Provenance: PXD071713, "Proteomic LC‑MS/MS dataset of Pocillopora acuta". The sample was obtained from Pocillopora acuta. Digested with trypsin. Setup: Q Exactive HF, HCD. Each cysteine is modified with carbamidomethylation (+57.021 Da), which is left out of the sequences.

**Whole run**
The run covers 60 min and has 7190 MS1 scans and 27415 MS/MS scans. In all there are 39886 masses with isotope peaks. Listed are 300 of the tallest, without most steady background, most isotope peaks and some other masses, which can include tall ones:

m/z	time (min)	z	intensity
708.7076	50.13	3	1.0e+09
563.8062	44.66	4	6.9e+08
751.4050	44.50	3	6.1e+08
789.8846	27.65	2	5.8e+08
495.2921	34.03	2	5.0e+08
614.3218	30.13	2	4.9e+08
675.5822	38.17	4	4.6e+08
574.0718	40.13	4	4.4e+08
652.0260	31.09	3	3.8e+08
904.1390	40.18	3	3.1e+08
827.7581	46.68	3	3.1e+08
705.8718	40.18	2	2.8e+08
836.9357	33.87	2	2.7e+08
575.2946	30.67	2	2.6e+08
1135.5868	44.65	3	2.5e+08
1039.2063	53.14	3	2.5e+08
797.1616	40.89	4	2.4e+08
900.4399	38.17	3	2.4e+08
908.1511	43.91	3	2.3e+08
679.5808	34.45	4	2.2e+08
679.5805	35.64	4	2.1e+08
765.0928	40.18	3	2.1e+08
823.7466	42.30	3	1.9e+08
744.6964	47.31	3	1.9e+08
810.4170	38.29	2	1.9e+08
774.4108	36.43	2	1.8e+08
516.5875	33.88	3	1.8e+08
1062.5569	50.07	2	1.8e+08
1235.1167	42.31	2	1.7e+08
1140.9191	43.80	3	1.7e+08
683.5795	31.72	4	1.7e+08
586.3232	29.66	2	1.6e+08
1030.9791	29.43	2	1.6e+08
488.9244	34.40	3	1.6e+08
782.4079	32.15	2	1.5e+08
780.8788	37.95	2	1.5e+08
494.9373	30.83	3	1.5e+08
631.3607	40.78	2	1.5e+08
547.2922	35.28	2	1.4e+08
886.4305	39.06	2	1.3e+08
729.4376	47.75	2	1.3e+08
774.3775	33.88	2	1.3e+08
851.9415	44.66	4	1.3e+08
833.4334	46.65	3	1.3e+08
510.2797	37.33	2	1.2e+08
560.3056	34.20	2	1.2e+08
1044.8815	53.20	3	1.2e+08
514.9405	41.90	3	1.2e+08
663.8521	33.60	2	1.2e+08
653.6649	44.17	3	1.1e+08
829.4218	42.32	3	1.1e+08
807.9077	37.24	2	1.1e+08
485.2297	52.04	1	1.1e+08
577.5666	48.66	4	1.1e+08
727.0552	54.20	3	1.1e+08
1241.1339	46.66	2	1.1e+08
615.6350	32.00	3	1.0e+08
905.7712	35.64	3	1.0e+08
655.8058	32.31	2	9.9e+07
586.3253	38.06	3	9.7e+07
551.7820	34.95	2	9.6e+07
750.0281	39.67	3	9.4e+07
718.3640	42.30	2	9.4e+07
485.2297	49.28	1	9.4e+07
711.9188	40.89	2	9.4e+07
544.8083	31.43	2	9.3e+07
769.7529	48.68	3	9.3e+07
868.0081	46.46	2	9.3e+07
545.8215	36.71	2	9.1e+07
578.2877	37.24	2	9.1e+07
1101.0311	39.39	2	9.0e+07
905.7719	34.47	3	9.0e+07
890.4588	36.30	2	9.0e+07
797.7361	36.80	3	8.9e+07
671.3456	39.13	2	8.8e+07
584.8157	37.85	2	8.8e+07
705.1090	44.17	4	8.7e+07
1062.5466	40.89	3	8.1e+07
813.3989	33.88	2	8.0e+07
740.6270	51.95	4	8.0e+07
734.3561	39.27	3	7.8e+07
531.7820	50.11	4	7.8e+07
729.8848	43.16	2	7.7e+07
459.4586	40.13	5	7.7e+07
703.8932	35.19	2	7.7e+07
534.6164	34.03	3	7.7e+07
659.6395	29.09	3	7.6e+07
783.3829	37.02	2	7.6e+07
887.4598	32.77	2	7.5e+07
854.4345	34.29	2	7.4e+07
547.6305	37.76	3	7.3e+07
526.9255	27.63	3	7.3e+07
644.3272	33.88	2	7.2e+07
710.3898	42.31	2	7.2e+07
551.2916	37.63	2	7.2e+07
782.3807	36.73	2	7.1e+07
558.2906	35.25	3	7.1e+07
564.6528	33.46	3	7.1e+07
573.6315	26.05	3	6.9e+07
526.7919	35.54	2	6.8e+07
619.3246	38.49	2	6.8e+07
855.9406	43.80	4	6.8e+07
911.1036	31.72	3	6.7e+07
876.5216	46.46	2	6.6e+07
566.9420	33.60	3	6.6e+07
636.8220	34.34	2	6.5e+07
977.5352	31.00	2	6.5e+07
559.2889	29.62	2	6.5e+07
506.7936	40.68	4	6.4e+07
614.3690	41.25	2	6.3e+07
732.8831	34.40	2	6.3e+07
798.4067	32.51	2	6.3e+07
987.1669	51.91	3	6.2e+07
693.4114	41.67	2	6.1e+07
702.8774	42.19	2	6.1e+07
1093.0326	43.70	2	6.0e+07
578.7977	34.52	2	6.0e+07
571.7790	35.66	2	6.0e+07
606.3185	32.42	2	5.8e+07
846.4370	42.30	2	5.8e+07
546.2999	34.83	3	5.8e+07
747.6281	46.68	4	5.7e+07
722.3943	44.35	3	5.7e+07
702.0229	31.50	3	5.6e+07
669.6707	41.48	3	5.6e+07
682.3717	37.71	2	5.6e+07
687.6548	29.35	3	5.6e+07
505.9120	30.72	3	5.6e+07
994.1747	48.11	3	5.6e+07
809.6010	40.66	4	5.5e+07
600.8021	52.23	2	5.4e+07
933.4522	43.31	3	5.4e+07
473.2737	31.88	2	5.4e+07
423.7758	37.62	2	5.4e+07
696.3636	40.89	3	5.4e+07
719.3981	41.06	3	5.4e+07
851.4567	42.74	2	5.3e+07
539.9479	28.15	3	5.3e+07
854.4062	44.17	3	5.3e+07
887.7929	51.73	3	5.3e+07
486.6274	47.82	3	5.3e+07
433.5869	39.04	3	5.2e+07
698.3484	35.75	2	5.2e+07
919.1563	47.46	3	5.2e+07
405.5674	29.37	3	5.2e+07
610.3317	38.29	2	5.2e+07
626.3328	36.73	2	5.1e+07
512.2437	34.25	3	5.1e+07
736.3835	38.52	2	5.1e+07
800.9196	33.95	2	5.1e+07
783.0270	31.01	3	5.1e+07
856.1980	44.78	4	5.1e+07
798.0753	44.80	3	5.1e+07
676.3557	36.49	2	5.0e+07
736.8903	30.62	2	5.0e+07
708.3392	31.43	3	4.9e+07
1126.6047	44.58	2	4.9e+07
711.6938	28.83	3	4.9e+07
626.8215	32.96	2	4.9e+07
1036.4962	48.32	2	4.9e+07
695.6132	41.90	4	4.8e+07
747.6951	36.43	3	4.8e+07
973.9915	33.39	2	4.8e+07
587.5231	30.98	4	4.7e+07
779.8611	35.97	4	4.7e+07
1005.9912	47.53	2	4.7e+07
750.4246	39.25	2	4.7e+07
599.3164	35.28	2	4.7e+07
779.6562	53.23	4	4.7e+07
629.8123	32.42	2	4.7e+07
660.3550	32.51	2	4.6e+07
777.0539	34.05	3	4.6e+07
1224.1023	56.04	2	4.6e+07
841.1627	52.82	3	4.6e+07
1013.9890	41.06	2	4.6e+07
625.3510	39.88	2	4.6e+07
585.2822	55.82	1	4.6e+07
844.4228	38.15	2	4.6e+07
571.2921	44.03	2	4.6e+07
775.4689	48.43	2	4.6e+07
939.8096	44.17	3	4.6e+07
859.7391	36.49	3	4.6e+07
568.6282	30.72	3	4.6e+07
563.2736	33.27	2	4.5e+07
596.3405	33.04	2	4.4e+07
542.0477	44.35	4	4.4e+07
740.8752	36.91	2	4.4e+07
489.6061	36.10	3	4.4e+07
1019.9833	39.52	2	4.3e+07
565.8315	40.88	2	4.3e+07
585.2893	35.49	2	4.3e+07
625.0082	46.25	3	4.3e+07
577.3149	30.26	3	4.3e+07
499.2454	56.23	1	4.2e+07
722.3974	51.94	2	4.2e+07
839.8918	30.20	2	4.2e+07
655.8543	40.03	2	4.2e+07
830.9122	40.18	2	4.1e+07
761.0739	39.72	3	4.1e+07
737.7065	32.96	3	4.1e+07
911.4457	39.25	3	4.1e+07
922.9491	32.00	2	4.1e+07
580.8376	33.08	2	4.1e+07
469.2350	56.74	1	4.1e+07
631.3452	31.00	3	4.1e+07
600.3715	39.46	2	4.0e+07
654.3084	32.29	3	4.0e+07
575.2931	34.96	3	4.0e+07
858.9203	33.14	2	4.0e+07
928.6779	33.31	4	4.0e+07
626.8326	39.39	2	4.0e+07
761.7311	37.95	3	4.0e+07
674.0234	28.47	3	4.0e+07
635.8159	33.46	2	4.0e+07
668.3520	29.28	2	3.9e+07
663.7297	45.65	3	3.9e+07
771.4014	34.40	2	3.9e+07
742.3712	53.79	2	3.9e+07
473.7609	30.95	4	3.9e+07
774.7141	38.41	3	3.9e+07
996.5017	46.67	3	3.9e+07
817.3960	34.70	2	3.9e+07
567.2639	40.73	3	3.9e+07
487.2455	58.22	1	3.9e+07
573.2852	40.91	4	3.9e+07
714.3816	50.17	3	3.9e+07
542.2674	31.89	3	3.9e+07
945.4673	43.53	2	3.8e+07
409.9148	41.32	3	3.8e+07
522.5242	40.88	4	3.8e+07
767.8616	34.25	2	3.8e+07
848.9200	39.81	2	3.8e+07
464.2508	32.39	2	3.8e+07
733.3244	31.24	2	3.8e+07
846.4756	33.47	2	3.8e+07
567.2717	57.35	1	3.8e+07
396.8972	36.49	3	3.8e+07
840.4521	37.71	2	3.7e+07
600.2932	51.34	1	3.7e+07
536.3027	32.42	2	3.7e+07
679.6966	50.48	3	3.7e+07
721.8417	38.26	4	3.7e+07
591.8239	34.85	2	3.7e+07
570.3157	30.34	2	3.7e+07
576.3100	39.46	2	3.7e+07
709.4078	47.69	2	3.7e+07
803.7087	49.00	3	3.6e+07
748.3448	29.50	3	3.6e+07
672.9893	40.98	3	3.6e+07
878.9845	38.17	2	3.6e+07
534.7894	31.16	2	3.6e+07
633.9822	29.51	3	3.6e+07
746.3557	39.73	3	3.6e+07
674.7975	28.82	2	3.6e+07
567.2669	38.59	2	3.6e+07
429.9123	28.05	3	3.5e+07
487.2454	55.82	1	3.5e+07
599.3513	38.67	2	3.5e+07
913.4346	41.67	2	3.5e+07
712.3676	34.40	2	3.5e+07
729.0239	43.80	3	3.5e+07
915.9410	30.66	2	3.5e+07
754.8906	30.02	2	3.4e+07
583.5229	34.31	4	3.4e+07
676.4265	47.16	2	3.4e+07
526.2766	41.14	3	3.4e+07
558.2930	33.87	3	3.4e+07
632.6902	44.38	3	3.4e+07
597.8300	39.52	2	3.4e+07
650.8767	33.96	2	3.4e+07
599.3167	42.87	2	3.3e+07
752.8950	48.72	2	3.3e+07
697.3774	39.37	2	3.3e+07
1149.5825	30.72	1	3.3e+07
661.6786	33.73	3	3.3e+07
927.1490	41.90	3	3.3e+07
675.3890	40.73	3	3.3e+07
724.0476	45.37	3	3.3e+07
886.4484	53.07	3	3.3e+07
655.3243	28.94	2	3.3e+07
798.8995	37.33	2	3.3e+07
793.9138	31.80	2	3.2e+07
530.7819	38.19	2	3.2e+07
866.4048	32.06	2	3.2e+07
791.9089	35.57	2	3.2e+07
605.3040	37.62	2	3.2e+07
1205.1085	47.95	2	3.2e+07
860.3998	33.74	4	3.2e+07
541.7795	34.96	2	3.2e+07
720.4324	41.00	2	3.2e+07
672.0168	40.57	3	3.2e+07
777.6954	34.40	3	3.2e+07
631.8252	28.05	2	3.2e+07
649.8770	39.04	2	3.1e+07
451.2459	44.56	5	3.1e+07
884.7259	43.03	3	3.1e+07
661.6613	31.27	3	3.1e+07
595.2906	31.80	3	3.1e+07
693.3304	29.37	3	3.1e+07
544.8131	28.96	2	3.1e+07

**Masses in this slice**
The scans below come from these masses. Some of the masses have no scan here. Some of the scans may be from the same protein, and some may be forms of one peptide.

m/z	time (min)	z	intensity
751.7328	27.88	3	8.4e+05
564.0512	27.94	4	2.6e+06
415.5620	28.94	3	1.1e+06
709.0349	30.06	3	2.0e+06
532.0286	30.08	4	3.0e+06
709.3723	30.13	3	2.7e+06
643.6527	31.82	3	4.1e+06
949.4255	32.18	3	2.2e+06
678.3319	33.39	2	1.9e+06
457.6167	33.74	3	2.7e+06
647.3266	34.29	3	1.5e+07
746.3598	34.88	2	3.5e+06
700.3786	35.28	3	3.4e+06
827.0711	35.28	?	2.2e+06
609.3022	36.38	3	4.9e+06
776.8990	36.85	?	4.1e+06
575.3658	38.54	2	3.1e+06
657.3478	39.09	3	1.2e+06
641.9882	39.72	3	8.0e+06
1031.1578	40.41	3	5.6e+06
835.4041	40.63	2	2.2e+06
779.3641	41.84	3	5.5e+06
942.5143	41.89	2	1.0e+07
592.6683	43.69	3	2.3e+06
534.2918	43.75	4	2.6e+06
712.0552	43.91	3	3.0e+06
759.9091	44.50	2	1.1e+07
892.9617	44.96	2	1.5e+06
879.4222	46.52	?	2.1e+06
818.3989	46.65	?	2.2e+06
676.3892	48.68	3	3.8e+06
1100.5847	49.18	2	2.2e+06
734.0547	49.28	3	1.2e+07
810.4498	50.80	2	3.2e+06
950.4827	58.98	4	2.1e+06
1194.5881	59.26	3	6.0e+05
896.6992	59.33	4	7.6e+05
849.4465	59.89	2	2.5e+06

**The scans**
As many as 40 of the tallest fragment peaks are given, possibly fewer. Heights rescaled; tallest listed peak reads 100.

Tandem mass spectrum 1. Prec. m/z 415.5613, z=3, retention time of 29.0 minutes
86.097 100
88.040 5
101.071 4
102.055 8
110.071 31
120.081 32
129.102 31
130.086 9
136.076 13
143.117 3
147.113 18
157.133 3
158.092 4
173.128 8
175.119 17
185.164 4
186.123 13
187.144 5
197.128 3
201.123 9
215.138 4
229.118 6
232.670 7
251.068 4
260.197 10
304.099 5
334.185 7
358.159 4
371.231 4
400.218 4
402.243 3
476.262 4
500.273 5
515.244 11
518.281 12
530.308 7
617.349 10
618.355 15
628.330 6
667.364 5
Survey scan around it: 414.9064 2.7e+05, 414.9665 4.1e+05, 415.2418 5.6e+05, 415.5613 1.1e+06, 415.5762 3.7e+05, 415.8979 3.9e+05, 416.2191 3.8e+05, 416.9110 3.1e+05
Possible peptides:
1. KKNEQVSHFK (probable)
Protein: DUF5641 domain-containing protein (pdam_00006006, A0A3M6TSQ1, Pocillopora damicornis)
Explained peaks: 101.07: imm(Q); 102.06: imm(E); 110.07: imm(H); 120.08: imm(F); 129.10: b(2)++; 130.09: y(1)-NH3; 147.11: y(1); 186.12: b(3)++; 476.26: b(8)++; 500.27: b(4); 518.28: y(4); 617.35: y(5); 628.33: b(5)

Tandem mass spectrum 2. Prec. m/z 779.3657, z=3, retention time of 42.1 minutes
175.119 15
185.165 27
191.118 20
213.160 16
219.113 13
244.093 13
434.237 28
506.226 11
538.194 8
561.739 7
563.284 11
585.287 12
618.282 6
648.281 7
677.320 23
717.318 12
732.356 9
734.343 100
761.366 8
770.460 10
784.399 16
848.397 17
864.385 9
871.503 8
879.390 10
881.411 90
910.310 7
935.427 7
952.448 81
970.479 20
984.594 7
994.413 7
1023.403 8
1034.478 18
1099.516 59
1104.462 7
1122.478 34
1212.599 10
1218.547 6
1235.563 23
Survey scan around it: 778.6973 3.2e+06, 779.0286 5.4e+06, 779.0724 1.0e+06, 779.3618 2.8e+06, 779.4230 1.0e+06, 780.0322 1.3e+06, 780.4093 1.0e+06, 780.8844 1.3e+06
Possible peptides: unknown
A peptide near this m/z would explain some peaks: LVGEGEFM(+15.99)DQLFAFGNEGTTR, charge 3, m/z 778.70; its peaks: 175.12: y(1); 213.16: b(2); 434.24: y(4); 585.29: b(6); 677.32: y(6); 732.36: b(7); 734.34: y(7); 879.39: b(8); 881.41: y(8); 952.45: y(9); 994.41: b(9); 1099.52: y(10); 1122.48: b(10); 1212.60: y(11); 1235.56: b(11)

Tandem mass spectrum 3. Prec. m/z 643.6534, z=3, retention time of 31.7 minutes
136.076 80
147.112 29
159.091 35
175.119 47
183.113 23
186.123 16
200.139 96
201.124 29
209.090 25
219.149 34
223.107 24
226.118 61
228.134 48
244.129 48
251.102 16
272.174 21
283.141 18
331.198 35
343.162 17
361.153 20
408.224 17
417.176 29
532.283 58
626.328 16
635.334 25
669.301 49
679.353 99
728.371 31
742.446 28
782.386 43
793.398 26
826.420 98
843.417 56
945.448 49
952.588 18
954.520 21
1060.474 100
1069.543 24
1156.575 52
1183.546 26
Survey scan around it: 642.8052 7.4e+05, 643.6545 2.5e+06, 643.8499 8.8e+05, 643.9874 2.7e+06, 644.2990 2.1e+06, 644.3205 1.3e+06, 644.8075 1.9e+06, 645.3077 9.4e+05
Possible peptides:
1. DKTEWISDKFFTQQR (confident)
Protein: Lipoxygenase domain-containing protein (pdam_00004231, A0A3M6UG86, Pocillopora damicornis)
Explained peaks: 159.09: imm(W); 175.12: y(1); 183.11: int. IS-H2O; 201.12: int. IS; 226.12: b(2)-H2O; 244.13: b(2); 417.18: int. TEW; 532.28: y(4); 626.33: y(10)-H2O++; 635.33: y(10)++; 679.35: y(5); 728.37: y(11)++; 826.42: y(6); 843.42: y(13)++; 954.52: y(7); 1069.54: y(8); 1156.58: y(9)

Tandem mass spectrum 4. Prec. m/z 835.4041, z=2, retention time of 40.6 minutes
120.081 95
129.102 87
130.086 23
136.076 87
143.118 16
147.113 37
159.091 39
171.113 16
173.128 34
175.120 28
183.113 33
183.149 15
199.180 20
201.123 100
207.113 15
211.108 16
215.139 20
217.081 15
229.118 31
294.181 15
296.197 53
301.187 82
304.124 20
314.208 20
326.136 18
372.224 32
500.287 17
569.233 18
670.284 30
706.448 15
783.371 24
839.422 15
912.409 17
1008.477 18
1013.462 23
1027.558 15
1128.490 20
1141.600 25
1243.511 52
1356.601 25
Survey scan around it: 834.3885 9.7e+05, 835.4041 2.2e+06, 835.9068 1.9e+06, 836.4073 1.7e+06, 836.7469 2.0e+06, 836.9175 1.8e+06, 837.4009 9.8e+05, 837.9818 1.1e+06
Possible peptides:
1. ISLLDDTELTCDFK (confident)
Protein: FERM domain-containing protein (pdam_00010294, A0A3M6TMN0, Pocillopora damicornis)
Explained peaks: 120.08: imm(F); 129.10: y(1)-H2O; 130.09: y(1)-NH3; 147.11: y(1); 173.13: a(2); 183.11: b(2)-H2O; 201.12: b(2); 215.14: int. LT; 217.08: int. DT; 229.12: int. LD; 294.18: y(2); 296.20: b(3)-H2O; 314.21: b(3); 569.23: y(4); 670.28: y(5); 783.37: y(6); 912.41: y(7); 1013.46: y(8); 1128.49: y(9); 1243.51: y(10); 1356.60: y(11)

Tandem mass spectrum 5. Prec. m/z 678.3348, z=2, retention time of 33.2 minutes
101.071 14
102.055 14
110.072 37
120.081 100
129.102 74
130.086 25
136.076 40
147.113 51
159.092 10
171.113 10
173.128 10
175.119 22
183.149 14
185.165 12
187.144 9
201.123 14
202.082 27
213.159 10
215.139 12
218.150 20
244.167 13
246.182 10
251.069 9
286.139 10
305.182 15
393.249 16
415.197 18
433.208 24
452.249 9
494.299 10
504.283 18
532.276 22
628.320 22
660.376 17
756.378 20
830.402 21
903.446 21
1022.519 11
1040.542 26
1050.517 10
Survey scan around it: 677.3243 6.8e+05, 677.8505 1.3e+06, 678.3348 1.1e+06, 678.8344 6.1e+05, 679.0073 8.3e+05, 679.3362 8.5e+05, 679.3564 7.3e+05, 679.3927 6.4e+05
Possible peptides:
1. NSNPISSFGSFAK (confident)
Protein: Anion exchange protein (pdam_00009357, A0A3M6TXN0, Pocillopora damicornis)
Explained peaks: 120.08: imm(F); 129.10: y(1)-H2O; 130.09: y(1)-NH3; 147.11: y(1); 201.12: y(2)-NH3; 202.08: b(2); 218.15: y(2); 452.25: y(4); 532.28: int. PISSF; 830.40: y(8); 1040.54: y(10)

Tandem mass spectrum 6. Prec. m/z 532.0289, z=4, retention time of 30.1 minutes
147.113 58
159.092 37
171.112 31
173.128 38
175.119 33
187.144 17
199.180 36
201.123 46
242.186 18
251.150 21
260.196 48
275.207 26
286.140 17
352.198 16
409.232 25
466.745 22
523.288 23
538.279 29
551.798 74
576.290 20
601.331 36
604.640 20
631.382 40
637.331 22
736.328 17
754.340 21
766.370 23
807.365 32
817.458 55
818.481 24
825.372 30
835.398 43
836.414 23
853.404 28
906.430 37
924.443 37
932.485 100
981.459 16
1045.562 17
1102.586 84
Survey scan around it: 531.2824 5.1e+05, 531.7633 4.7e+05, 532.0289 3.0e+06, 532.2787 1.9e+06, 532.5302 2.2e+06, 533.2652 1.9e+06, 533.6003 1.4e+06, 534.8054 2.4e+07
Possible peptides:
1. VTIHGEESAVGLDWNELKK (confident)
Protein: Lipoxygenase domain-containing protein (pdam_00004231, A0A3M6UG86, Pocillopora damicornis)
Explained peaks: 147.11: y(1); 159.09: imm(W); 171.11: int. AV; 173.13: a(2); 201.12: b(2); 242.19: int. LK; 251.15: int. IH; 275.21: y(2); 286.14: int. GLD; 352.20: int. TIH; 409.23: y(6)++; 466.75: y(7)++; 523.29: y(8)++; 551.80: y(9)++; 601.33: y(10)++; 604.64: y(16)+++; 631.38: y(5); 637.33: b(6); 766.37: b(7); 817.46: y(6); 835.40: b(8)-H2O; 853.40: b(8); 906.43: b(9)-H2O; 924.44: b(9); 932.49: y(7); 1045.56: y(8); 1102.59: y(9)

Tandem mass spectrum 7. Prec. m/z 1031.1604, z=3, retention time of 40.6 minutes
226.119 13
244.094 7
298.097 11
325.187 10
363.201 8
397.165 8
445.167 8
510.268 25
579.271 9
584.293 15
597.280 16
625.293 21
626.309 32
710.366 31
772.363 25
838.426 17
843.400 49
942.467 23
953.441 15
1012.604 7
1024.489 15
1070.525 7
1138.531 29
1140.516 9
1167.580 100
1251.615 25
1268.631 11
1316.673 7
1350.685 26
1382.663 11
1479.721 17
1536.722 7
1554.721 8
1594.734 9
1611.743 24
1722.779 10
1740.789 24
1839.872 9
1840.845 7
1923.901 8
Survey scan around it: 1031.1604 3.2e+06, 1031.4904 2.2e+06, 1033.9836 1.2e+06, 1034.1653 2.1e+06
Possible peptides: no confident match

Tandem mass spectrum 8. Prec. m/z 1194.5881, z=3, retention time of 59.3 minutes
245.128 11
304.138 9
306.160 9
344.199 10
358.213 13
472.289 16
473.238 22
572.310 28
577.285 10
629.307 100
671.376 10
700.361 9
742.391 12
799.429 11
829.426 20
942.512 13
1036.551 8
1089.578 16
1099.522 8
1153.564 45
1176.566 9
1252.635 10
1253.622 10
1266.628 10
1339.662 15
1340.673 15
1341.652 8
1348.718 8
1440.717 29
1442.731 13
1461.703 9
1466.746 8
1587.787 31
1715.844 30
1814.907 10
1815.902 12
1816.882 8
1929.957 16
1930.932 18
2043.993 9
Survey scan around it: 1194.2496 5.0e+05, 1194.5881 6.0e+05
Possible peptides:
1. AHCREDLLAGIDEFLM(+15.99)QVTVLPPGEWDPSIR with an M+1 precursor (possible)
Protein: Anion exchange protein (pdam_00009357, A0A3M6TXN0, Pocillopora damicornis), if the peptide is right
Explained peaks: 358.21: y(3)-NH3; 472.29: y(4); 577.29: y(10)++; 1099.52: b(19)-H2O++; 1153.56: y(10); 1266.63: y(11); 1341.65: y(24)-NH3++; 1466.75: y(13)

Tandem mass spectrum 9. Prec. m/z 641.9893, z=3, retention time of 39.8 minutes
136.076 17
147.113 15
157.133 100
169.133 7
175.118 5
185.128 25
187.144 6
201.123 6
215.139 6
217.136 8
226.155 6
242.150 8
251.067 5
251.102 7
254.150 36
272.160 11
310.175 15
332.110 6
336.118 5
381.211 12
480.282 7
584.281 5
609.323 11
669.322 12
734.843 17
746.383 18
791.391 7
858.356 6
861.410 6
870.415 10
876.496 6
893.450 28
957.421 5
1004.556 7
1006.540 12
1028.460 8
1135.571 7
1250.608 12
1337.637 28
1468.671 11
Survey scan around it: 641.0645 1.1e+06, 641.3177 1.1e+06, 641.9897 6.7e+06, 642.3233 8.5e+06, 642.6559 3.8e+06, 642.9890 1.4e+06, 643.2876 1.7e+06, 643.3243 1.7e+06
Possible peptides:
1. AIGTLMSDEIFHEVAYK (confident)
Protein: Anion exchange protein (pdam_00009357, A0A3M6TXN0, Pocillopora damicornis)
Explained peaks: 136.08: imm(Y); 147.11: y(1); 157.13: a(2); 185.13: b(2); 187.14: int. TL-CO; 215.14: int. TL; 242.15: b(3); 254.15: int. IGT-H2O; 272.16: int. IGT; 310.18: y(2); 332.11: int. SDE; 381.21: y(3); 480.28: y(4); 609.32: y(5); 669.32: y(11)++; 734.84: y(12)++; 746.38: y(6); 791.39: y(13)++; 861.41: y(15)-H2O++; 870.42: y(15)++; 893.45: y(7); 1006.54: y(8); 1135.57: y(9); 1250.61: y(10); 1337.64: y(11); 1468.67: y(12)

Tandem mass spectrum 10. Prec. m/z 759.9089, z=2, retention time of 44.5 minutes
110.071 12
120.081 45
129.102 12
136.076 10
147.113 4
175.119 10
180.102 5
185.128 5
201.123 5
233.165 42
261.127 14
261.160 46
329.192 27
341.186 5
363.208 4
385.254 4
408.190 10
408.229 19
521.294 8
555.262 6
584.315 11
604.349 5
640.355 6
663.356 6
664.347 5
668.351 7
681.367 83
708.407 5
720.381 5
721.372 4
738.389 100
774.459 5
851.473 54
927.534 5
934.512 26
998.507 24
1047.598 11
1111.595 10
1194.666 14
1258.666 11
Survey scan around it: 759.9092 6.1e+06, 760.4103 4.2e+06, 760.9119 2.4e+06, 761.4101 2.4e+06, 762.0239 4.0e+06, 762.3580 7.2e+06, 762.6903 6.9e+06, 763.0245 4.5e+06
Possible peptides:
1. FIFLM(+15.99)LGPPGTPGR (confident)
Protein: Anion exchange protein (pdam_00009357, A0A3M6TXN0, Pocillopora damicornis)
Explained peaks: 120.08: imm(F); 175.12: y(1); 233.17: a(2); 261.13: int. LM(+15.99); 261.16: b(2); 329.19: y(3); 341.19: y(7)++; 408.23: b(3); 584.32: y(6); 604.35: b(5)-CH4SO; 640.36: a(5); 663.36: y(7)-H2O; 664.35: y(7)-NH3; 668.35: b(5); 681.37: y(7); 720.38: y(8)-H2O; 738.39: y(8); 774.46: b(7)-CH4SO; 851.47: y(9); 934.51: y(10)-CH4SO; 998.51: y(10); 1047.60: y(11)-CH4SO; 1111.60: y(11); 1194.67: y(12)-CH4SO; 1258.67: y(12)

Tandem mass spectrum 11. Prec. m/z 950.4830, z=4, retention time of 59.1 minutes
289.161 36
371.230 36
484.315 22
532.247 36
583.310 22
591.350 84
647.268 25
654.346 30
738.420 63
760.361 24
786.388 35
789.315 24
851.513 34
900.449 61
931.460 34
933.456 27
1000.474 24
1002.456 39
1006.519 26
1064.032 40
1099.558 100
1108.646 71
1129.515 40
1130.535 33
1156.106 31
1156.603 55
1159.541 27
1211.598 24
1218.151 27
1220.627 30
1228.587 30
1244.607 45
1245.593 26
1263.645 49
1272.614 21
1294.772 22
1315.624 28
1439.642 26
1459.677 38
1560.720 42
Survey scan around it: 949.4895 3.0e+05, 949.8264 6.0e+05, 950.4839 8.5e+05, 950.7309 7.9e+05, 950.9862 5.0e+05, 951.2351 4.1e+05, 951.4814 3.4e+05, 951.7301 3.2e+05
Possible peptides:
1. GTVLLDM(+15.99)NANNLSQIADLVLDDLVNKNQLDQDNR with an M+1 precursor (confident)
Protein: Anion exchange protein (pdam_00009357, A0A3M6TXN0, Pocillopora damicornis)
Explained peaks: 289.16: y(2); 371.23: b(4); 484.32: b(5); 532.25: y(4); 647.27: y(5); 760.36: y(6); 786.39: y(13)++; 900.45: y(15)++; 931.46: b(9); 1002.46: y(8); 1006.52: y(17)++; 1064.03: y(18)++; 1099.56: y(19)++; 1130.54: y(9); 1156.11: y(20)++; 1156.60: y(20)++ isotope; 1159.54: b(11); 1211.60: y(21)-NH3++; 1244.61: y(10); 1263.65: y(22)++; 1272.61: b(12)

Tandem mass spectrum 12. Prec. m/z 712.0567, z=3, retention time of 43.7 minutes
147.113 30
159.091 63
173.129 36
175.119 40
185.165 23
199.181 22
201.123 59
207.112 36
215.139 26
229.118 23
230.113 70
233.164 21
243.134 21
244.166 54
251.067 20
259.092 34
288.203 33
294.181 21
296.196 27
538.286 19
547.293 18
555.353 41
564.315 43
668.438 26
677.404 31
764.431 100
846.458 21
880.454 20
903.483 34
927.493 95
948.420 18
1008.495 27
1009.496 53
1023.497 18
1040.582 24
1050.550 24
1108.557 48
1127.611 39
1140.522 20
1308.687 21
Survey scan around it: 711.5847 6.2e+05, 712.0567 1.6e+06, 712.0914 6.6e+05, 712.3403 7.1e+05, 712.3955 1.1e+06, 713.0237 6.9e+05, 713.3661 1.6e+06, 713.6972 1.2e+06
Possible peptides:
1. WSKPHVGTLSLYSLFELR with an M+1 precursor (probable)
Protein: Anion exchange protein (pdam_00009357, A0A3M6TXN0, Pocillopora damicornis)
Explained peaks: 159.09: imm(W); 175.12: y(1); 288.20: y(2); 538.29: b(10)-H2O++; 547.29: b(10)++; 564.32: y(4); 677.40: y(5); 764.43: y(6); 927.49: y(7); 1040.58: y(8); 1127.61: y(9)

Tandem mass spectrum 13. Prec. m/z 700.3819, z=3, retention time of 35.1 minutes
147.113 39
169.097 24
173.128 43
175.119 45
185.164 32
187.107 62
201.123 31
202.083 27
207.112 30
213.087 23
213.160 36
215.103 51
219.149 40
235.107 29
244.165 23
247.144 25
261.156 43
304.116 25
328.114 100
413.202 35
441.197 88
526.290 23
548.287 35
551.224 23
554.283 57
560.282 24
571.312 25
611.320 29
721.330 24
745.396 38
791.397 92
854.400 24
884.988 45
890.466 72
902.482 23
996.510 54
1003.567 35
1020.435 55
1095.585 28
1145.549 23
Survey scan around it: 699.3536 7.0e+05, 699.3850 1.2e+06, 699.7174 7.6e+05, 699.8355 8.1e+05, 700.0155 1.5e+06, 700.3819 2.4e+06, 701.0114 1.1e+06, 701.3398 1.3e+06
Possible peptides:
1. KIPQGAEASNVLVGEMDVIK with an M+1 precursor (probable)
Protein: Anion exchange protein (pdam_00009357, A0A3M6TXN0, Pocillopora damicornis)
Explained peaks: 147.11: y(1); 548.29: b(11)++; 791.40: y(7); 890.47: y(8); 996.51: b(10); 1095.59: b(11)

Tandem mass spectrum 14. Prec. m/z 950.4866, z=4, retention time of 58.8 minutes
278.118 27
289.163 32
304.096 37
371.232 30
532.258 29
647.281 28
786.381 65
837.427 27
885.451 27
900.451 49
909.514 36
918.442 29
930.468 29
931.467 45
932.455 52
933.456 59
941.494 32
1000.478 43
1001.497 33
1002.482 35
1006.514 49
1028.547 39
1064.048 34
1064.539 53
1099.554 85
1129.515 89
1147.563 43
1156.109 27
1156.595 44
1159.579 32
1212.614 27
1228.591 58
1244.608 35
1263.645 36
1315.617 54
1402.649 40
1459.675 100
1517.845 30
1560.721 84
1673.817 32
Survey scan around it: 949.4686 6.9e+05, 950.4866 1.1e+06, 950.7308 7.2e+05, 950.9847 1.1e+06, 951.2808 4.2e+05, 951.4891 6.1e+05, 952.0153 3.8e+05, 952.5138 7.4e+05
Possible peptides:
1. GTVLLDM(+15.99)NANNLSQIADLVLDDLVNKNQLDQDNR with an M+1 precursor (likely)
Protein: Anion exchange protein (pdam_00009357, A0A3M6TXN0, Pocillopora damicornis), if the peptide is right
Explained peaks: 289.16: y(2); 371.23: b(4); 532.26: y(4); 647.28: y(5); 786.38: y(13)++; 900.45: y(15)++; 931.47: b(9); 1002.48: y(8); 1006.51: y(17)++; 1064.05: y(18)++; 1099.55: y(19)++; 1147.56: y(20)-NH3++; 1156.11: y(20)++; 1244.61: y(10); 1263.65: y(22)++

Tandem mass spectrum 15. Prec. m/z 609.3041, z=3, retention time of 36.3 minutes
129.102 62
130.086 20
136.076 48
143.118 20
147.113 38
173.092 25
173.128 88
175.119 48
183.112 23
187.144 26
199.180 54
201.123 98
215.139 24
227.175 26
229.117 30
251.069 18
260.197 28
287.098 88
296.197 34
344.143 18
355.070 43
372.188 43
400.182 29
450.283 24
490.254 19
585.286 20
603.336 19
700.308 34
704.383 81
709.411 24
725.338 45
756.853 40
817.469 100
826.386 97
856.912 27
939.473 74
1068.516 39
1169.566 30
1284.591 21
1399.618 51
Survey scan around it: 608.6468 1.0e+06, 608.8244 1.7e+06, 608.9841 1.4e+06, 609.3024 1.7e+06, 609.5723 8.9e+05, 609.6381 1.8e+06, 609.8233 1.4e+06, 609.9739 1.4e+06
Compared with scan 4, this peptide measures about 156.10 Da heavier. The peaks in common include scan 4's b(2). Moved by the same mass: scan 4's y(2) to 450.28 (y(3) here), y(4) to 725.34 (y(5) here), y(5) to 826.39 (y(6) here), y(6) to 939.47 (y(7) here), y(7) to 1068.52 (y(8) here).
Possible peptides:
1. ISLLDDTELTCDFKR (confident)
Protein: FERM domain-containing protein (pdam_00010294, A0A3M6TMN0, Pocillopora damicornis)
Explained peaks: 173.13: a(2); 175.12: y(1); 183.11: b(2)-H2O; 187.14: int. LT-CO; 199.18: int. LL-CO; 201.12: b(2); 215.14: int. LT; 227.18: int. LL; 229.12: int. LD; 296.20: b(3)-H2O; 344.14: int. LDD; 450.28: y(3); 585.29: y(9)++; 700.31: y(11)++; 725.34: y(5); 756.85: y(12)++; 826.39: y(6); 856.91: y(14)++; 939.47: y(7); 1068.52: y(8); 1169.57: y(9); 1284.59: y(10); 1399.62: y(11)

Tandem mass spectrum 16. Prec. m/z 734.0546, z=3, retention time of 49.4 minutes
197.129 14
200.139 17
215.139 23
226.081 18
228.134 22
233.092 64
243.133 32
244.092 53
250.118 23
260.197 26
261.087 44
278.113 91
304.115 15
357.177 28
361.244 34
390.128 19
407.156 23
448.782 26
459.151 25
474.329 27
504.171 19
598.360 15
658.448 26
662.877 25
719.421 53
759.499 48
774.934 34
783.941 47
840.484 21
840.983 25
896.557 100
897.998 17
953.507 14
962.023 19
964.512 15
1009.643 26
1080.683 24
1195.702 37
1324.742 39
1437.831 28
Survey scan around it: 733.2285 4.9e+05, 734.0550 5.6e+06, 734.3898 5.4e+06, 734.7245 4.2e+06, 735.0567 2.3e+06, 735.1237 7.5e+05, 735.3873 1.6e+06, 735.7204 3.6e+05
Possible peptides:
1. YNENLELEDAIHTAILTLK (confident)
Protein: Proteasome subunit alpha type (pdam_00004899, A0A3M6TM92, Pocillopora damicornis)
Explained peaks: 197.13: int. LT-H2O; 200.14: int. NL-CO; 215.14: int. LT; 226.08: int. NE-H2O; 228.13: int. NL; 243.13: int. LE; 244.09: int. NE; 250.12: a(2); 260.20: y(2); 261.09: b(2)-NH3; 278.11: b(2); 357.18: int. ENL; 361.24: y(3); 390.13: b(3)-NH3; 407.16: b(3); 448.78: y(8)++; 474.33: y(4); 504.17: b(4)-NH3; 598.36: y(11)++; 658.45: y(6); 662.88: y(12)++; 719.42: y(13)++; 759.50: y(7); 774.93: y(14)-H2O++; 783.94: y(14)++; 840.48: y(15)++; 840.98: y(15)++ isotope; 896.56: y(8); 953.51: y(17)-NH3++; 962.02: y(17)++; 1009.64: y(9); 1080.68: y(10); 1195.70: y(11); 1324.74: y(12); 1437.83: y(13)

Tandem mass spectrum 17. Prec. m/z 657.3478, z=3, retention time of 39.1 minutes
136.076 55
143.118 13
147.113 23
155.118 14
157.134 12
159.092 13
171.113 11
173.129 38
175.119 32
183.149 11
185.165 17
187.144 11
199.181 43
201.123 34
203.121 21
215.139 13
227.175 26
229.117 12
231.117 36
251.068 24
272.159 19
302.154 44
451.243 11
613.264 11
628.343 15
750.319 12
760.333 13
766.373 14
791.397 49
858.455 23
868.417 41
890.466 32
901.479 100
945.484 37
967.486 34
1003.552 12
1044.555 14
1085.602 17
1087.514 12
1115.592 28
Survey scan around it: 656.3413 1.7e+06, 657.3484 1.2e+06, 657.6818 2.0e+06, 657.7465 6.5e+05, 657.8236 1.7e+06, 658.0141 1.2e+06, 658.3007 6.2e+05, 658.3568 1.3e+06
Possible peptides:
1. IPQGAEASNVLVGEMDVIK (probable)
Protein: Anion exchange protein (pdam_00009357, A0A3M6TXN0, Pocillopora damicornis)
Explained peaks: 147.11: y(1); 183.15: a(2); 791.40: y(7); 868.42: b(9); 890.47: y(8); 967.49: b(10); 1003.55: y(9); 1085.60: y(10)-NH3

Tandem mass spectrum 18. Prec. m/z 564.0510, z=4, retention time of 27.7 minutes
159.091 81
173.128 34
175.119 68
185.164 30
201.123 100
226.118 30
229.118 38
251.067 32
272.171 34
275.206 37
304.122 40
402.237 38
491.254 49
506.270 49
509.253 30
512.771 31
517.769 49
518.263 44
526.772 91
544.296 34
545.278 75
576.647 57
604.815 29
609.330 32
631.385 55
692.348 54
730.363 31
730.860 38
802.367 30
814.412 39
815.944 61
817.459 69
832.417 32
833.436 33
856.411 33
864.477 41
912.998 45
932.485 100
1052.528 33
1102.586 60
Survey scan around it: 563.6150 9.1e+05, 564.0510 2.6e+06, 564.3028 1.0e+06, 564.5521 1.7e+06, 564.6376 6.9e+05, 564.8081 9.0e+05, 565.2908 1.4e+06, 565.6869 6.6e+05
Against scan 6, the neutral mass is about 128.09 Da heavier. Recurring here: that scan's y(2), y(5), y(6), y(7) and y(9). Shifted by that mass: that scan's b(9) to 1052.53 (b(10) here).
Possible peptides:
1. KVTIHGEESAVGLDWNELKK (probable)
Protein: Lipoxygenase domain-containing protein (pdam_00004231, A0A3M6UG86, Pocillopora damicornis)
Explained peaks: 159.09: imm(W); 275.21: y(2); 491.25: b(9)++; 517.77: b(10)-H2O++; 518.26: b(10)-NH3++; 526.77: b(10)++; 604.82: b(12)++; 631.39: y(5); 817.46: y(6); 932.49: y(7); 1052.53: b(10); 1102.59: y(9)

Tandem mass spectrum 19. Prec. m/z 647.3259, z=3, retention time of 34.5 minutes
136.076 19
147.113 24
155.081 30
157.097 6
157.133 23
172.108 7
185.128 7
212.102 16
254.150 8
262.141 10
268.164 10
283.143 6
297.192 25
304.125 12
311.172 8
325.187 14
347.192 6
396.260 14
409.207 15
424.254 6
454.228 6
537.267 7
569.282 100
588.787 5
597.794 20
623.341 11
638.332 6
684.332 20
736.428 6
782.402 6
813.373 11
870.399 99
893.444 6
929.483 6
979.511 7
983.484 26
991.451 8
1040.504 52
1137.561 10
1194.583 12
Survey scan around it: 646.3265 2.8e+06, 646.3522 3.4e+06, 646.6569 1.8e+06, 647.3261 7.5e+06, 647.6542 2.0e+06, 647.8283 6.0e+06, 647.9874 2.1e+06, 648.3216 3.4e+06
Relative to scan 9, this peptide measures about 16.01 Da heavier. Recurring here: scan 9's b(2), y(1) and y(7).
Possible peptides:
1. AIGTLM(+15.99)SDEIFHEVAYK (probable)
Protein: Anion exchange protein (pdam_00009357, A0A3M6TXN0, Pocillopora damicornis)
Explained peaks: 136.08: imm(Y); 147.11: y(1); 157.13: a(2); 185.13: b(2); 325.19: b(4)-H2O; 893.44: y(7); 1194.58: b(11)

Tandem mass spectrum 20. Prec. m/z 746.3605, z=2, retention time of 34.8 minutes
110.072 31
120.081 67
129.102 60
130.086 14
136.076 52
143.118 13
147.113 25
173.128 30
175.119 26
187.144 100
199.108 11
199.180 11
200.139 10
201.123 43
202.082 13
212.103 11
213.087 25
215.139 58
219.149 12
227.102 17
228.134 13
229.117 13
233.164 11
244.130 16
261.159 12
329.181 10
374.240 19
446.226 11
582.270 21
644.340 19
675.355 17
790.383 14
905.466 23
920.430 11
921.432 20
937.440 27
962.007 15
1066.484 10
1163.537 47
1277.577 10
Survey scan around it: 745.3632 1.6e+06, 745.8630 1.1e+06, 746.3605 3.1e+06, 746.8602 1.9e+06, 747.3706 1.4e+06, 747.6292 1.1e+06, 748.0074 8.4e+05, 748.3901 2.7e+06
Possible peptides:
1. TLNPEFDWDGAVK (confident)
Protein: Lipoxygenase domain-containing protein (pdam_00004231, A0A3M6UG86, Pocillopora damicornis)
Explained peaks: 120.08: imm(F); 129.10: y(1)-H2O; 130.09: y(1)-NH3; 147.11: y(1); 187.14: a(2); 199.11: int. PE-CO; 200.14: int. LN-CO; 212.10: int. NP; 215.14: b(2); 227.10: int. PE; 228.13: int. LN; 329.18: b(3); 374.24: y(4); 582.27: y(10)++; 937.44: y(8); 1066.48: y(9); 1163.54: y(10); 1277.58: y(11)

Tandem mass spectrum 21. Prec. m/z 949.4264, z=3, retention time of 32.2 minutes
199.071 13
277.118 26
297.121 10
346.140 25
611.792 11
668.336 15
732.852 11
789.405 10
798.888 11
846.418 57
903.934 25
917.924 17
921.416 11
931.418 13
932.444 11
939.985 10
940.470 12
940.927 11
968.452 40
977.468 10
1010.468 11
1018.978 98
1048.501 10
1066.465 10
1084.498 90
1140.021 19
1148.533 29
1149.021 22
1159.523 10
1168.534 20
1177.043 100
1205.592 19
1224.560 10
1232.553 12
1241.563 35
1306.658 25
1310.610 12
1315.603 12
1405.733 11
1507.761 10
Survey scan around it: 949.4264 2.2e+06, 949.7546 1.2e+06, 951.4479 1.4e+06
Possible peptides:
1. ESFEGQMTEDNIELGVCNEQGFRR with an M+1 precursor (confident)
Protein: Proteasome subunit alpha type (pdam_00004899, A0A3M6TM92, Pocillopora damicornis)
Explained peaks: 199.07: b(2)-H2O; 277.12: int. FE; 346.14: b(3)-H2O; 611.79: y(10)++; 668.34: y(11)++; 732.85: y(12)++; 789.41: y(13)++; 846.42: y(14)++; 903.93: y(15)++; 968.45: y(16)++; 1010.47: y(17)-NH3++; 1018.98: y(17)++; 1084.50: y(18)++; 1140.02: y(19)-NH3++; 1148.53: y(19)++; 1168.53: y(20)-NH3++; 1177.04: y(20)++; 1232.55: y(21)-H2O++; 1241.56: y(21)++

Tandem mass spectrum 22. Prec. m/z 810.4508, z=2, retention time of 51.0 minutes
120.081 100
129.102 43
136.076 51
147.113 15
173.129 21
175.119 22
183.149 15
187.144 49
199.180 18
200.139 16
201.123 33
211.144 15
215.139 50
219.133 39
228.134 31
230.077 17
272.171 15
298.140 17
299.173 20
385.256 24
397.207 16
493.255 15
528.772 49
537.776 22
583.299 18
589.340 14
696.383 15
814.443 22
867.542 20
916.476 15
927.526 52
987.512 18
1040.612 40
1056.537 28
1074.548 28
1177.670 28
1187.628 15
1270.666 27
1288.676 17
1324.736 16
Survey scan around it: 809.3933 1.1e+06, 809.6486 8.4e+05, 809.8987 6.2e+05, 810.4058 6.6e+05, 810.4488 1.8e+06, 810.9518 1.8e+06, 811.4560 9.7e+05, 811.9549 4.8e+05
Possible peptides:
1. LTPAEVKDYLASIIS (possible)
Protein: Proteasome subunit alpha type (pdam_00004899, A0A3M6TM92, Pocillopora damicornis), if the peptide is right
Explained peaks: 136.08: imm(Y); 187.14: a(2); 201.12: y(2)-H2O; 215.14: b(2); 219.13: y(2); 298.14: int. PAE; 397.21: int. PAEV; 1270.67: b(12)-H2O; 1288.68: b(12)

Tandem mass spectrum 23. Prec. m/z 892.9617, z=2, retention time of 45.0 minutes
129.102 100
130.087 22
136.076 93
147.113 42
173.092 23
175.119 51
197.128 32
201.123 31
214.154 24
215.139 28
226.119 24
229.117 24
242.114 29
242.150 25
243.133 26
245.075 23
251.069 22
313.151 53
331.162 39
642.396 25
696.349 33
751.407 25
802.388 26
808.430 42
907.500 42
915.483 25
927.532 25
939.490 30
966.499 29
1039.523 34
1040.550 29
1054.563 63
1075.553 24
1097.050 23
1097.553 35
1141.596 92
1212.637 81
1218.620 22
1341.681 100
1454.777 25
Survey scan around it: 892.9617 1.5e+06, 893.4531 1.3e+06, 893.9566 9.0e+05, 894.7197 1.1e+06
Possible peptides:
1. ATSAIEASFVNSLATFR (confident)
Protein: Lipoxygenase domain-containing protein (pdam_00004231, A0A3M6UG86, Pocillopora damicornis)
Explained peaks: 173.09: b(2); 175.12: y(1); 201.12: int. SL; 215.14: int. IE-CO; 242.11: b(3)-H2O; 243.13: int. IE; 313.15: b(4)-H2O; 331.16: b(4); 808.43: y(7); 907.50: y(8); 1054.56: y(9); 1141.60: y(10); 1212.64: y(11); 1341.68: y(12); 1454.78: y(13)

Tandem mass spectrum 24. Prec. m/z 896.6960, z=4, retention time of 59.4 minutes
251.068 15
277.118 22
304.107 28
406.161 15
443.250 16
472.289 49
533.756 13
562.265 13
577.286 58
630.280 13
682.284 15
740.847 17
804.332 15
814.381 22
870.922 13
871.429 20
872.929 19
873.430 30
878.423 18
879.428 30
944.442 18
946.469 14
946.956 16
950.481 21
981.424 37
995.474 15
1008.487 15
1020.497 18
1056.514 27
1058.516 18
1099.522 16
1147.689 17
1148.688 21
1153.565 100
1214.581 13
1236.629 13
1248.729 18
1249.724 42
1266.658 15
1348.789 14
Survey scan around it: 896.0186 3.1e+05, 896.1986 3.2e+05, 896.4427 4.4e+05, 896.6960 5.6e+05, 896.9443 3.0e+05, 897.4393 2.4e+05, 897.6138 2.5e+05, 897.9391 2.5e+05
Possible peptides:
1. AHCREDLLAGIDEFLM(+15.99)QVTVLPPGEWDPSIR with an M+3 precursor (probable)
Protein: Anion exchange protein (pdam_00009357, A0A3M6TXN0, Pocillopora damicornis)
Explained peaks: 277.12: int. EF; 472.29: y(4); 533.76: b(9)++; 562.27: b(10)++; 577.29: y(10)++; 682.28: int. PPGEWD; 740.85: b(13)++; 814.38: b(14)++; 870.92: b(15)++; 871.43: b(15)++ isotope; 944.44: b(16)++; 995.47: b(8); 1056.51: y(9); 1099.52: b(19)-H2O++; 1153.57: y(10); 1236.63: b(11); 1266.66: y(11)

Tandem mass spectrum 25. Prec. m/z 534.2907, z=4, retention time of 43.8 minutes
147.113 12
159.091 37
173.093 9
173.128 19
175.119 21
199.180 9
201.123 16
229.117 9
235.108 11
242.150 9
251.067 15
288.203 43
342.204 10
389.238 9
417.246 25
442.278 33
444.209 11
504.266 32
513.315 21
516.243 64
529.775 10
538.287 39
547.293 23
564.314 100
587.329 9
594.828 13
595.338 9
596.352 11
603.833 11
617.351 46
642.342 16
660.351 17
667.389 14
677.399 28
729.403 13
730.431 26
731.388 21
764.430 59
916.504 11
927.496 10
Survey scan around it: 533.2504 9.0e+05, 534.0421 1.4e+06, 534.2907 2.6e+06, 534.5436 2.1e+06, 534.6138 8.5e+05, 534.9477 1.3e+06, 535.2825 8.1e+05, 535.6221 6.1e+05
Possible peptides:
1. WSKPHVGTLSLYSLFELR with an M+1 precursor (probable)
Protein: Anion exchange protein (pdam_00009357, A0A3M6TXN0, Pocillopora damicornis)
Explained peaks: 159.09: imm(W); 173.13: int. LS-CO; 175.12: y(1); 201.12: int. LS; 288.20: y(2); 417.25: y(3); 538.29: b(10)-H2O++; 547.29: b(10)++; 564.31: y(4); 594.83: b(11)-H2O++; 603.83: b(11)++; 677.40: y(5); 764.43: y(6); 927.50: y(7)

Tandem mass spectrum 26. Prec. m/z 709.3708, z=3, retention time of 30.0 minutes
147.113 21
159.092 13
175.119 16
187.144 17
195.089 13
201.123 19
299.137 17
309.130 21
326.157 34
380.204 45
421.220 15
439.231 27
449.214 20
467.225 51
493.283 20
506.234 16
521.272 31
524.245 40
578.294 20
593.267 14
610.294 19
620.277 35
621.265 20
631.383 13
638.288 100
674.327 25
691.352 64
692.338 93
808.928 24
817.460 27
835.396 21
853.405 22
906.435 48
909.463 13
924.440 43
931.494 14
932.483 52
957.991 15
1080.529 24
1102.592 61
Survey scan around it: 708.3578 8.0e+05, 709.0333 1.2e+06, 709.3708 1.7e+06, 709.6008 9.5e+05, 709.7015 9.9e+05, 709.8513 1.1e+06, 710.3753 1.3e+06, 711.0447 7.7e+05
Possible peptides:
1. VTIHGEESAVGLDWNELKK with an M+1 precursor (confident)
Protein: Lipoxygenase domain-containing protein (pdam_00004231, A0A3M6UG86, Pocillopora damicornis)
Explained peaks: 147.11: y(1); 159.09: imm(W); 201.12: b(2); 631.38: y(5); 817.46: y(6); 835.40: b(8)-H2O; 853.41: b(8); 924.44: b(9); 932.48: y(7); 1080.53: b(11); 1102.59: y(9)

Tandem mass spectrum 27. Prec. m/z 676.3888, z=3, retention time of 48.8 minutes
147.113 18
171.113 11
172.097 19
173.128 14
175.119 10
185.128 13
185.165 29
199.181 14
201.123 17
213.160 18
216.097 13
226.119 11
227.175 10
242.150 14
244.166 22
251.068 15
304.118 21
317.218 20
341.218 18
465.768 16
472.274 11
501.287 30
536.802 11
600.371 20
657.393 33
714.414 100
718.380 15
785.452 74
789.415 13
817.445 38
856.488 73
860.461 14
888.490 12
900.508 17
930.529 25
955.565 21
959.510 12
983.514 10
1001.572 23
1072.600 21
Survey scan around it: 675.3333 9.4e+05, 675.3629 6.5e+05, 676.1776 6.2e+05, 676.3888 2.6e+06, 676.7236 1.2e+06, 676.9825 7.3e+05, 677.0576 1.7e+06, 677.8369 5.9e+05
Possible peptides:
1. LVQIEYALAAVAAGGPSVGIK (confident)
Protein: Proteasome subunit alpha type (pdam_00004899, A0A3M6TM92, Pocillopora damicornis)
Explained peaks: 147.11: y(1); 171.11: int. AV; 185.13: int. AL; 185.17: a(2); 213.16: b(2); 242.15: int. QI; 317.22: y(3); 341.22: b(3); 600.37: y(6); 657.39: y(7); 714.41: y(8); 785.45: y(9); 817.45: b(7); 856.49: y(10); 930.53: b(8); 955.57: y(11); 1001.57: b(9); 1072.60: b(10)

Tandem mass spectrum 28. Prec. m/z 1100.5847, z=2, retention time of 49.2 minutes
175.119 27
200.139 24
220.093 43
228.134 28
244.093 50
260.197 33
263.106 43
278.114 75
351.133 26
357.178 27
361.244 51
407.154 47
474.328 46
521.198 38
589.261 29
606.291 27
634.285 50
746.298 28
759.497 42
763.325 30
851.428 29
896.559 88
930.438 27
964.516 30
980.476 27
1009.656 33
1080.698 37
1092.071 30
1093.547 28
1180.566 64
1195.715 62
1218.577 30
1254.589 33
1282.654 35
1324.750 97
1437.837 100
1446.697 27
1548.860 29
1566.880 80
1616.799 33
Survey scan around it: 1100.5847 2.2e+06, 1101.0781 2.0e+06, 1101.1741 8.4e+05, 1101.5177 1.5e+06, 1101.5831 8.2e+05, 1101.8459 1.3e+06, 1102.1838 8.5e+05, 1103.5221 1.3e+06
The same neutral mass as scan 16, in a different charge state and at about the same time. The peaks in common include that scan's y(4), y(7), y(8), y(9), y(10), y(11), y(12) and y(13).
Possible peptides:
1. YNENLELEDAIHTAILTLK (probable)
Protein: Proteasome subunit alpha type (pdam_00004899, A0A3M6TM92, Pocillopora damicornis)
Explained peaks: 200.14: int. NL-CO; 228.13: int. NL; 244.09: int. NE; 260.20: y(2); 278.11: b(2); 357.18: int. ENL; 361.24: y(3); 407.15: b(3); 474.33: y(4); 521.20: b(4); 606.29: a(5); 634.29: b(5); 746.30: b(6)-NH3; 759.50: y(7); 763.33: b(6); 896.56: y(8); 1009.66: y(9); 1080.70: y(10); 1092.07: p-NH3++; 1195.72: y(11); 1324.75: y(12); 1437.84: y(13); 1548.86: y(14)-H2O; 1566.88: y(14)

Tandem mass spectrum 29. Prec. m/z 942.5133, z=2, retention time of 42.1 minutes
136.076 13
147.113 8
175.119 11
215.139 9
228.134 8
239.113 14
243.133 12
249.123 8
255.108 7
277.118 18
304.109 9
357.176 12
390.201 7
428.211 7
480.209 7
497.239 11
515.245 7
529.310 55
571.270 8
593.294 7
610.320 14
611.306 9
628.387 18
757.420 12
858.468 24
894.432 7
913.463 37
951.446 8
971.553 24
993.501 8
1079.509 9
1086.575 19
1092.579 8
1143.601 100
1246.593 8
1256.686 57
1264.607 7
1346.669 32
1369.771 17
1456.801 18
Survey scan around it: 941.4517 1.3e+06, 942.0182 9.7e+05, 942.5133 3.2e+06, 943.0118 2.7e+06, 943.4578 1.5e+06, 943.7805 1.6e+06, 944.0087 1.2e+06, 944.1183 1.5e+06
Possible peptides:
1. LENASLLGDLTEVPVASR (probable)
Protein: Anion exchange protein (pdam_00009357, A0A3M6TXN0, Pocillopora damicornis)
Explained peaks: 175.12: y(1); 215.14: a(2); 243.13: b(2); 357.18: b(3); 428.21: b(4); 497.24: b(5)-H2O; 515.25: b(5); 529.31: y(5); 610.32: b(6)-H2O; 611.31: b(6)-NH3; 757.42: y(7); 858.47: y(8); 913.46: b(9); 971.55: y(9); 1086.58: y(10); 1143.60: y(11); 1256.69: y(12); 1369.77: y(13); 1456.80: y(14)

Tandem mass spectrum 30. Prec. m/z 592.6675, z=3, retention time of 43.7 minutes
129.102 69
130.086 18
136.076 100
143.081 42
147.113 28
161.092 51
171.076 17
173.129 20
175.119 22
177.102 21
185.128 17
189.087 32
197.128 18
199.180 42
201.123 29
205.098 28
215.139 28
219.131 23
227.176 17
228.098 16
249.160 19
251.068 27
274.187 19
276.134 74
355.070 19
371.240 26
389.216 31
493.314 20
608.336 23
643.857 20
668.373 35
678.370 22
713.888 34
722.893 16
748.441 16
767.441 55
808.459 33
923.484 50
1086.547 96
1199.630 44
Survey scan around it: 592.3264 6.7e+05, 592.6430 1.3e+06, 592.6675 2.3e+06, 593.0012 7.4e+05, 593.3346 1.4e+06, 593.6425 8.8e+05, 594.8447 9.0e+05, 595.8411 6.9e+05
Possible peptides:
1. RLTPAEVKDYLASIIS (probable)
Protein: Proteasome subunit alpha type (pdam_00004899, A0A3M6TM92, Pocillopora damicornis)
Explained peaks: 136.08: imm(Y); 201.12: y(2)-H2O; 219.13: y(2); 371.24: b(3); 643.86: b(11)++; 668.37: b(6); 713.89: b(13)-H2O++; 722.89: b(13)++; 767.44: b(7)

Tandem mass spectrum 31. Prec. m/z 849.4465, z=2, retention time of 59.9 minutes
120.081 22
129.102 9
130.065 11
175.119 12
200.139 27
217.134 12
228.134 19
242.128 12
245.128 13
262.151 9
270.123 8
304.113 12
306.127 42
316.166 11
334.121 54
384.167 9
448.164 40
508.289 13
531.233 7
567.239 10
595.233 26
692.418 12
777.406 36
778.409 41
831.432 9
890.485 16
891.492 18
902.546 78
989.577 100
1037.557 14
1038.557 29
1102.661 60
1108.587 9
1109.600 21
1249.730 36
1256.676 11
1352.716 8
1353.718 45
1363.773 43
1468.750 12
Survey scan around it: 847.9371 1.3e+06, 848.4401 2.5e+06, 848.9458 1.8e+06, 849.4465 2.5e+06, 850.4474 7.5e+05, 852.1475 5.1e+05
Possible peptides:
1. M(+15.99)WNFLSPIALFVSR with an M+1 precursor (likely)
2. MW(+15.99)NFLSPIALFVSR with an M+1 precursor (unlikely)
The site of the modification is ambiguous.
Protein: Lipoxygenase domain-containing protein (pdam_00004231, A0A3M6UG86, Pocillopora damicornis)
Explained peaks (best match): 120.08: imm(F); 175.12: y(1); 262.15: y(2); 270.12: b(2)-CH4SO; 306.13: a(2); 334.12: b(2); 384.17: b(3)-CH4SO; 448.16: b(3); 508.29: y(4); 531.23: b(4)-CH4SO; 567.24: a(4); 595.23: b(4); 902.55: y(8); 989.58: y(9); 1102.66: y(10); 1249.73: y(11); 1363.77: y(12)

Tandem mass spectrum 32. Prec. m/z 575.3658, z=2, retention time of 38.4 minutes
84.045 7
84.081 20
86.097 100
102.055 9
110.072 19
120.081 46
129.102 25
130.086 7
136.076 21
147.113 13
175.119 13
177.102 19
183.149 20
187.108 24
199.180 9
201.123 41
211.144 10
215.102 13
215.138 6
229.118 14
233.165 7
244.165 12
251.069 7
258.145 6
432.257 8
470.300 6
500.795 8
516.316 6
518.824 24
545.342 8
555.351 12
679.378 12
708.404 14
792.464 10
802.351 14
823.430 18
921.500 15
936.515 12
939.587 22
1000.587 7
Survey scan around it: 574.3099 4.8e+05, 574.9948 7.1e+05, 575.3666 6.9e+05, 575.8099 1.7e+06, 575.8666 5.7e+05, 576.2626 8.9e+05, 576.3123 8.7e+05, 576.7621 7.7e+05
Possible peptides:
1. LPPAISLITPK (probable)
Protein: SEA domain-containing protein (pdam_00019599, A0A3M6U4T1, Pocillopora damicornis)
Explained peaks: 84.08: imm(K-NH3); 86.10: imm(L/I); 129.10: y(1)-H2O; 130.09: y(1)-NH3; 147.11: y(1); 183.15: a(2); 211.14: b(2); 244.17: y(2); 470.30: y(9)++; 518.82: y(10)++; 939.59: y(9)

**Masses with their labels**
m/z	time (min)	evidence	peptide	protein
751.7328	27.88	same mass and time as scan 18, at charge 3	KVTIHGEESAVGLDWNELKK	Lipoxygenase domain-containing protein (A0A3M6UG86)
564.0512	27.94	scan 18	KVTIHGEESAVGLDWNELKK	Lipoxygenase domain-containing protein (A0A3M6UG86)
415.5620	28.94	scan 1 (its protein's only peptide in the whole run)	KKNEQVSHFK	DUF5641 domain-containing protein (A0A3M6TSQ1) (rests on one peptide)
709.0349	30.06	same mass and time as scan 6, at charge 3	VTIHGEESAVGLDWNELKK	Lipoxygenase domain-containing protein (A0A3M6UG86)
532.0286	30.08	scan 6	VTIHGEESAVGLDWNELKK	Lipoxygenase domain-containing protein (A0A3M6UG86)
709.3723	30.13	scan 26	VTIHGEESAVGLDWNELKK with an M+1 precursor	Lipoxygenase domain-containing protein (A0A3M6UG86)
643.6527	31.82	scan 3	DKTEWISDKFFTQQR	Lipoxygenase domain-containing protein (A0A3M6UG86)
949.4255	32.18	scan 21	ESFEGQMTEDNIELGVCNEQGFRR with an M+1 precursor	Proteasome subunit alpha type (A0A3M6TM92)
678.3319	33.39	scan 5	NSNPISSFGSFAK	Anion exchange protein (A0A3M6TXN0)
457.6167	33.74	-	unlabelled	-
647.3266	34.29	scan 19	AIGTLM(+15.99)SDEIFHEVAYK	Anion exchange protein (A0A3M6TXN0)
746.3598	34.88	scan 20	TLNPEFDWDGAVK	Lipoxygenase domain-containing protein (A0A3M6UG86)
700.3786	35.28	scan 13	KIPQGAEASNVLVGEMDVIK with an M+1 precursor	Anion exchange protein (A0A3M6TXN0)
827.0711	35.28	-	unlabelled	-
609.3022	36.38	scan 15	ISLLDDTELTCDFKR	FERM domain-containing protein (A0A3M6TMN0)
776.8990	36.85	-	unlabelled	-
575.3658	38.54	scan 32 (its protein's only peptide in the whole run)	LPPAISLITPK	SEA domain-containing protein (A0A3M6U4T1) (rests on one peptide)
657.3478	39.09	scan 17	IPQGAEASNVLVGEMDVIK	Anion exchange protein (A0A3M6TXN0)
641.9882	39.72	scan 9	AIGTLMSDEIFHEVAYK	Anion exchange protein (A0A3M6TXN0)
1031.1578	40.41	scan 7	unlabelled	-
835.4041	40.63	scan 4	ISLLDDTELTCDFK	FERM domain-containing protein (A0A3M6TMN0)
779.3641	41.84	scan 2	unlabelled	-
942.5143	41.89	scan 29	LENASLLGDLTEVPVASR	Anion exchange protein (A0A3M6TXN0)
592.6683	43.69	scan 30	RLTPAEVKDYLASIIS	Proteasome subunit alpha type (A0A3M6TM92)
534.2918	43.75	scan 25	WSKPHVGTLSLYSLFELR with an M+1 precursor	Anion exchange protein (A0A3M6TXN0)
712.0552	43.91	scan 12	WSKPHVGTLSLYSLFELR with an M+1 precursor	Anion exchange protein (A0A3M6TXN0)
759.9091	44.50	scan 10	FIFLM(+15.99)LGPPGTPGR	Anion exchange protein (A0A3M6TXN0)
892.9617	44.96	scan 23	ATSAIEASFVNSLATFR	Lipoxygenase domain-containing protein (A0A3M6UG86)
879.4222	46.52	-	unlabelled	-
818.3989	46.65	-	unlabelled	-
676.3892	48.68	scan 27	LVQIEYALAAVAAGGPSVGIK	Proteasome subunit alpha type (A0A3M6TM92)
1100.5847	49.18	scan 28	YNENLELEDAIHTAILTLK	Proteasome subunit alpha type (A0A3M6TM92)
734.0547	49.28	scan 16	YNENLELEDAIHTAILTLK	Proteasome subunit alpha type (A0A3M6TM92)
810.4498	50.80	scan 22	LTPAEVKDYLASIIS (uncertain)	Proteasome subunit alpha type (A0A3M6TM92), if the peptide is right
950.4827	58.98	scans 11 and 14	GTVLLDM(+15.99)NANNLSQIADLVLDDLVNKNQLDQDNR with an M+1 precursor	Anion exchange protein (A0A3M6TXN0)
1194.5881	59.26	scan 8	AHCREDLLAGIDEFLM(+15.99)QVTVLPPGEWDPSIR with an M+1 precursor (uncertain)	Anion exchange protein (A0A3M6TXN0), if the peptide is right
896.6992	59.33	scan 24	AHCREDLLAGIDEFLM(+15.99)QVTVLPPGEWDPSIR with an M+3 precursor	Anion exchange protein (A0A3M6TXN0)
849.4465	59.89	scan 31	M(+15.99)WNFLSPIALFVSR with an M+1 precursor (site uncertain)	Lipoxygenase domain-containing protein (A0A3M6UG86)

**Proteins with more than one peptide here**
- Scans 3, 6, 18, 20, 23, 26 and 31: 6 peptides of Lipoxygenase domain-containing protein (pdam_00004231, A0A3M6UG86, Pocillopora damicornis). These scans cover residues 153-167, 178-210, 254-267 and 506-522 of its 586 residues.
- Scans 4 and 15: 2 peptides of FERM domain-containing protein (pdam_00010294, A0A3M6TMN0, Pocillopora damicornis). These scans cover residues 18-32 of its 497 residues.
- Scans 5, 9, 10, 11, 12, 13, 17, 19, 24, 25 and 29: 9 peptides of Anion exchange protein (pdam_00009357, A0A3M6TXN0, Pocillopora damicornis). These scans cover residues 162-179, 185-218, 241-253, 343-362, 371-402 and 409-456 of its 1237 residues. Scans 8 and 14 may belong here too.
- Scans 16, 21, 27, 28 and 30: 4 peptides of Proteasome subunit alpha type (pdam_00004899, A0A3M6TM92, Pocillopora damicornis). These scans cover residues 18-38 and 155-212 of its 212 residues. Scan 22 may belong here too.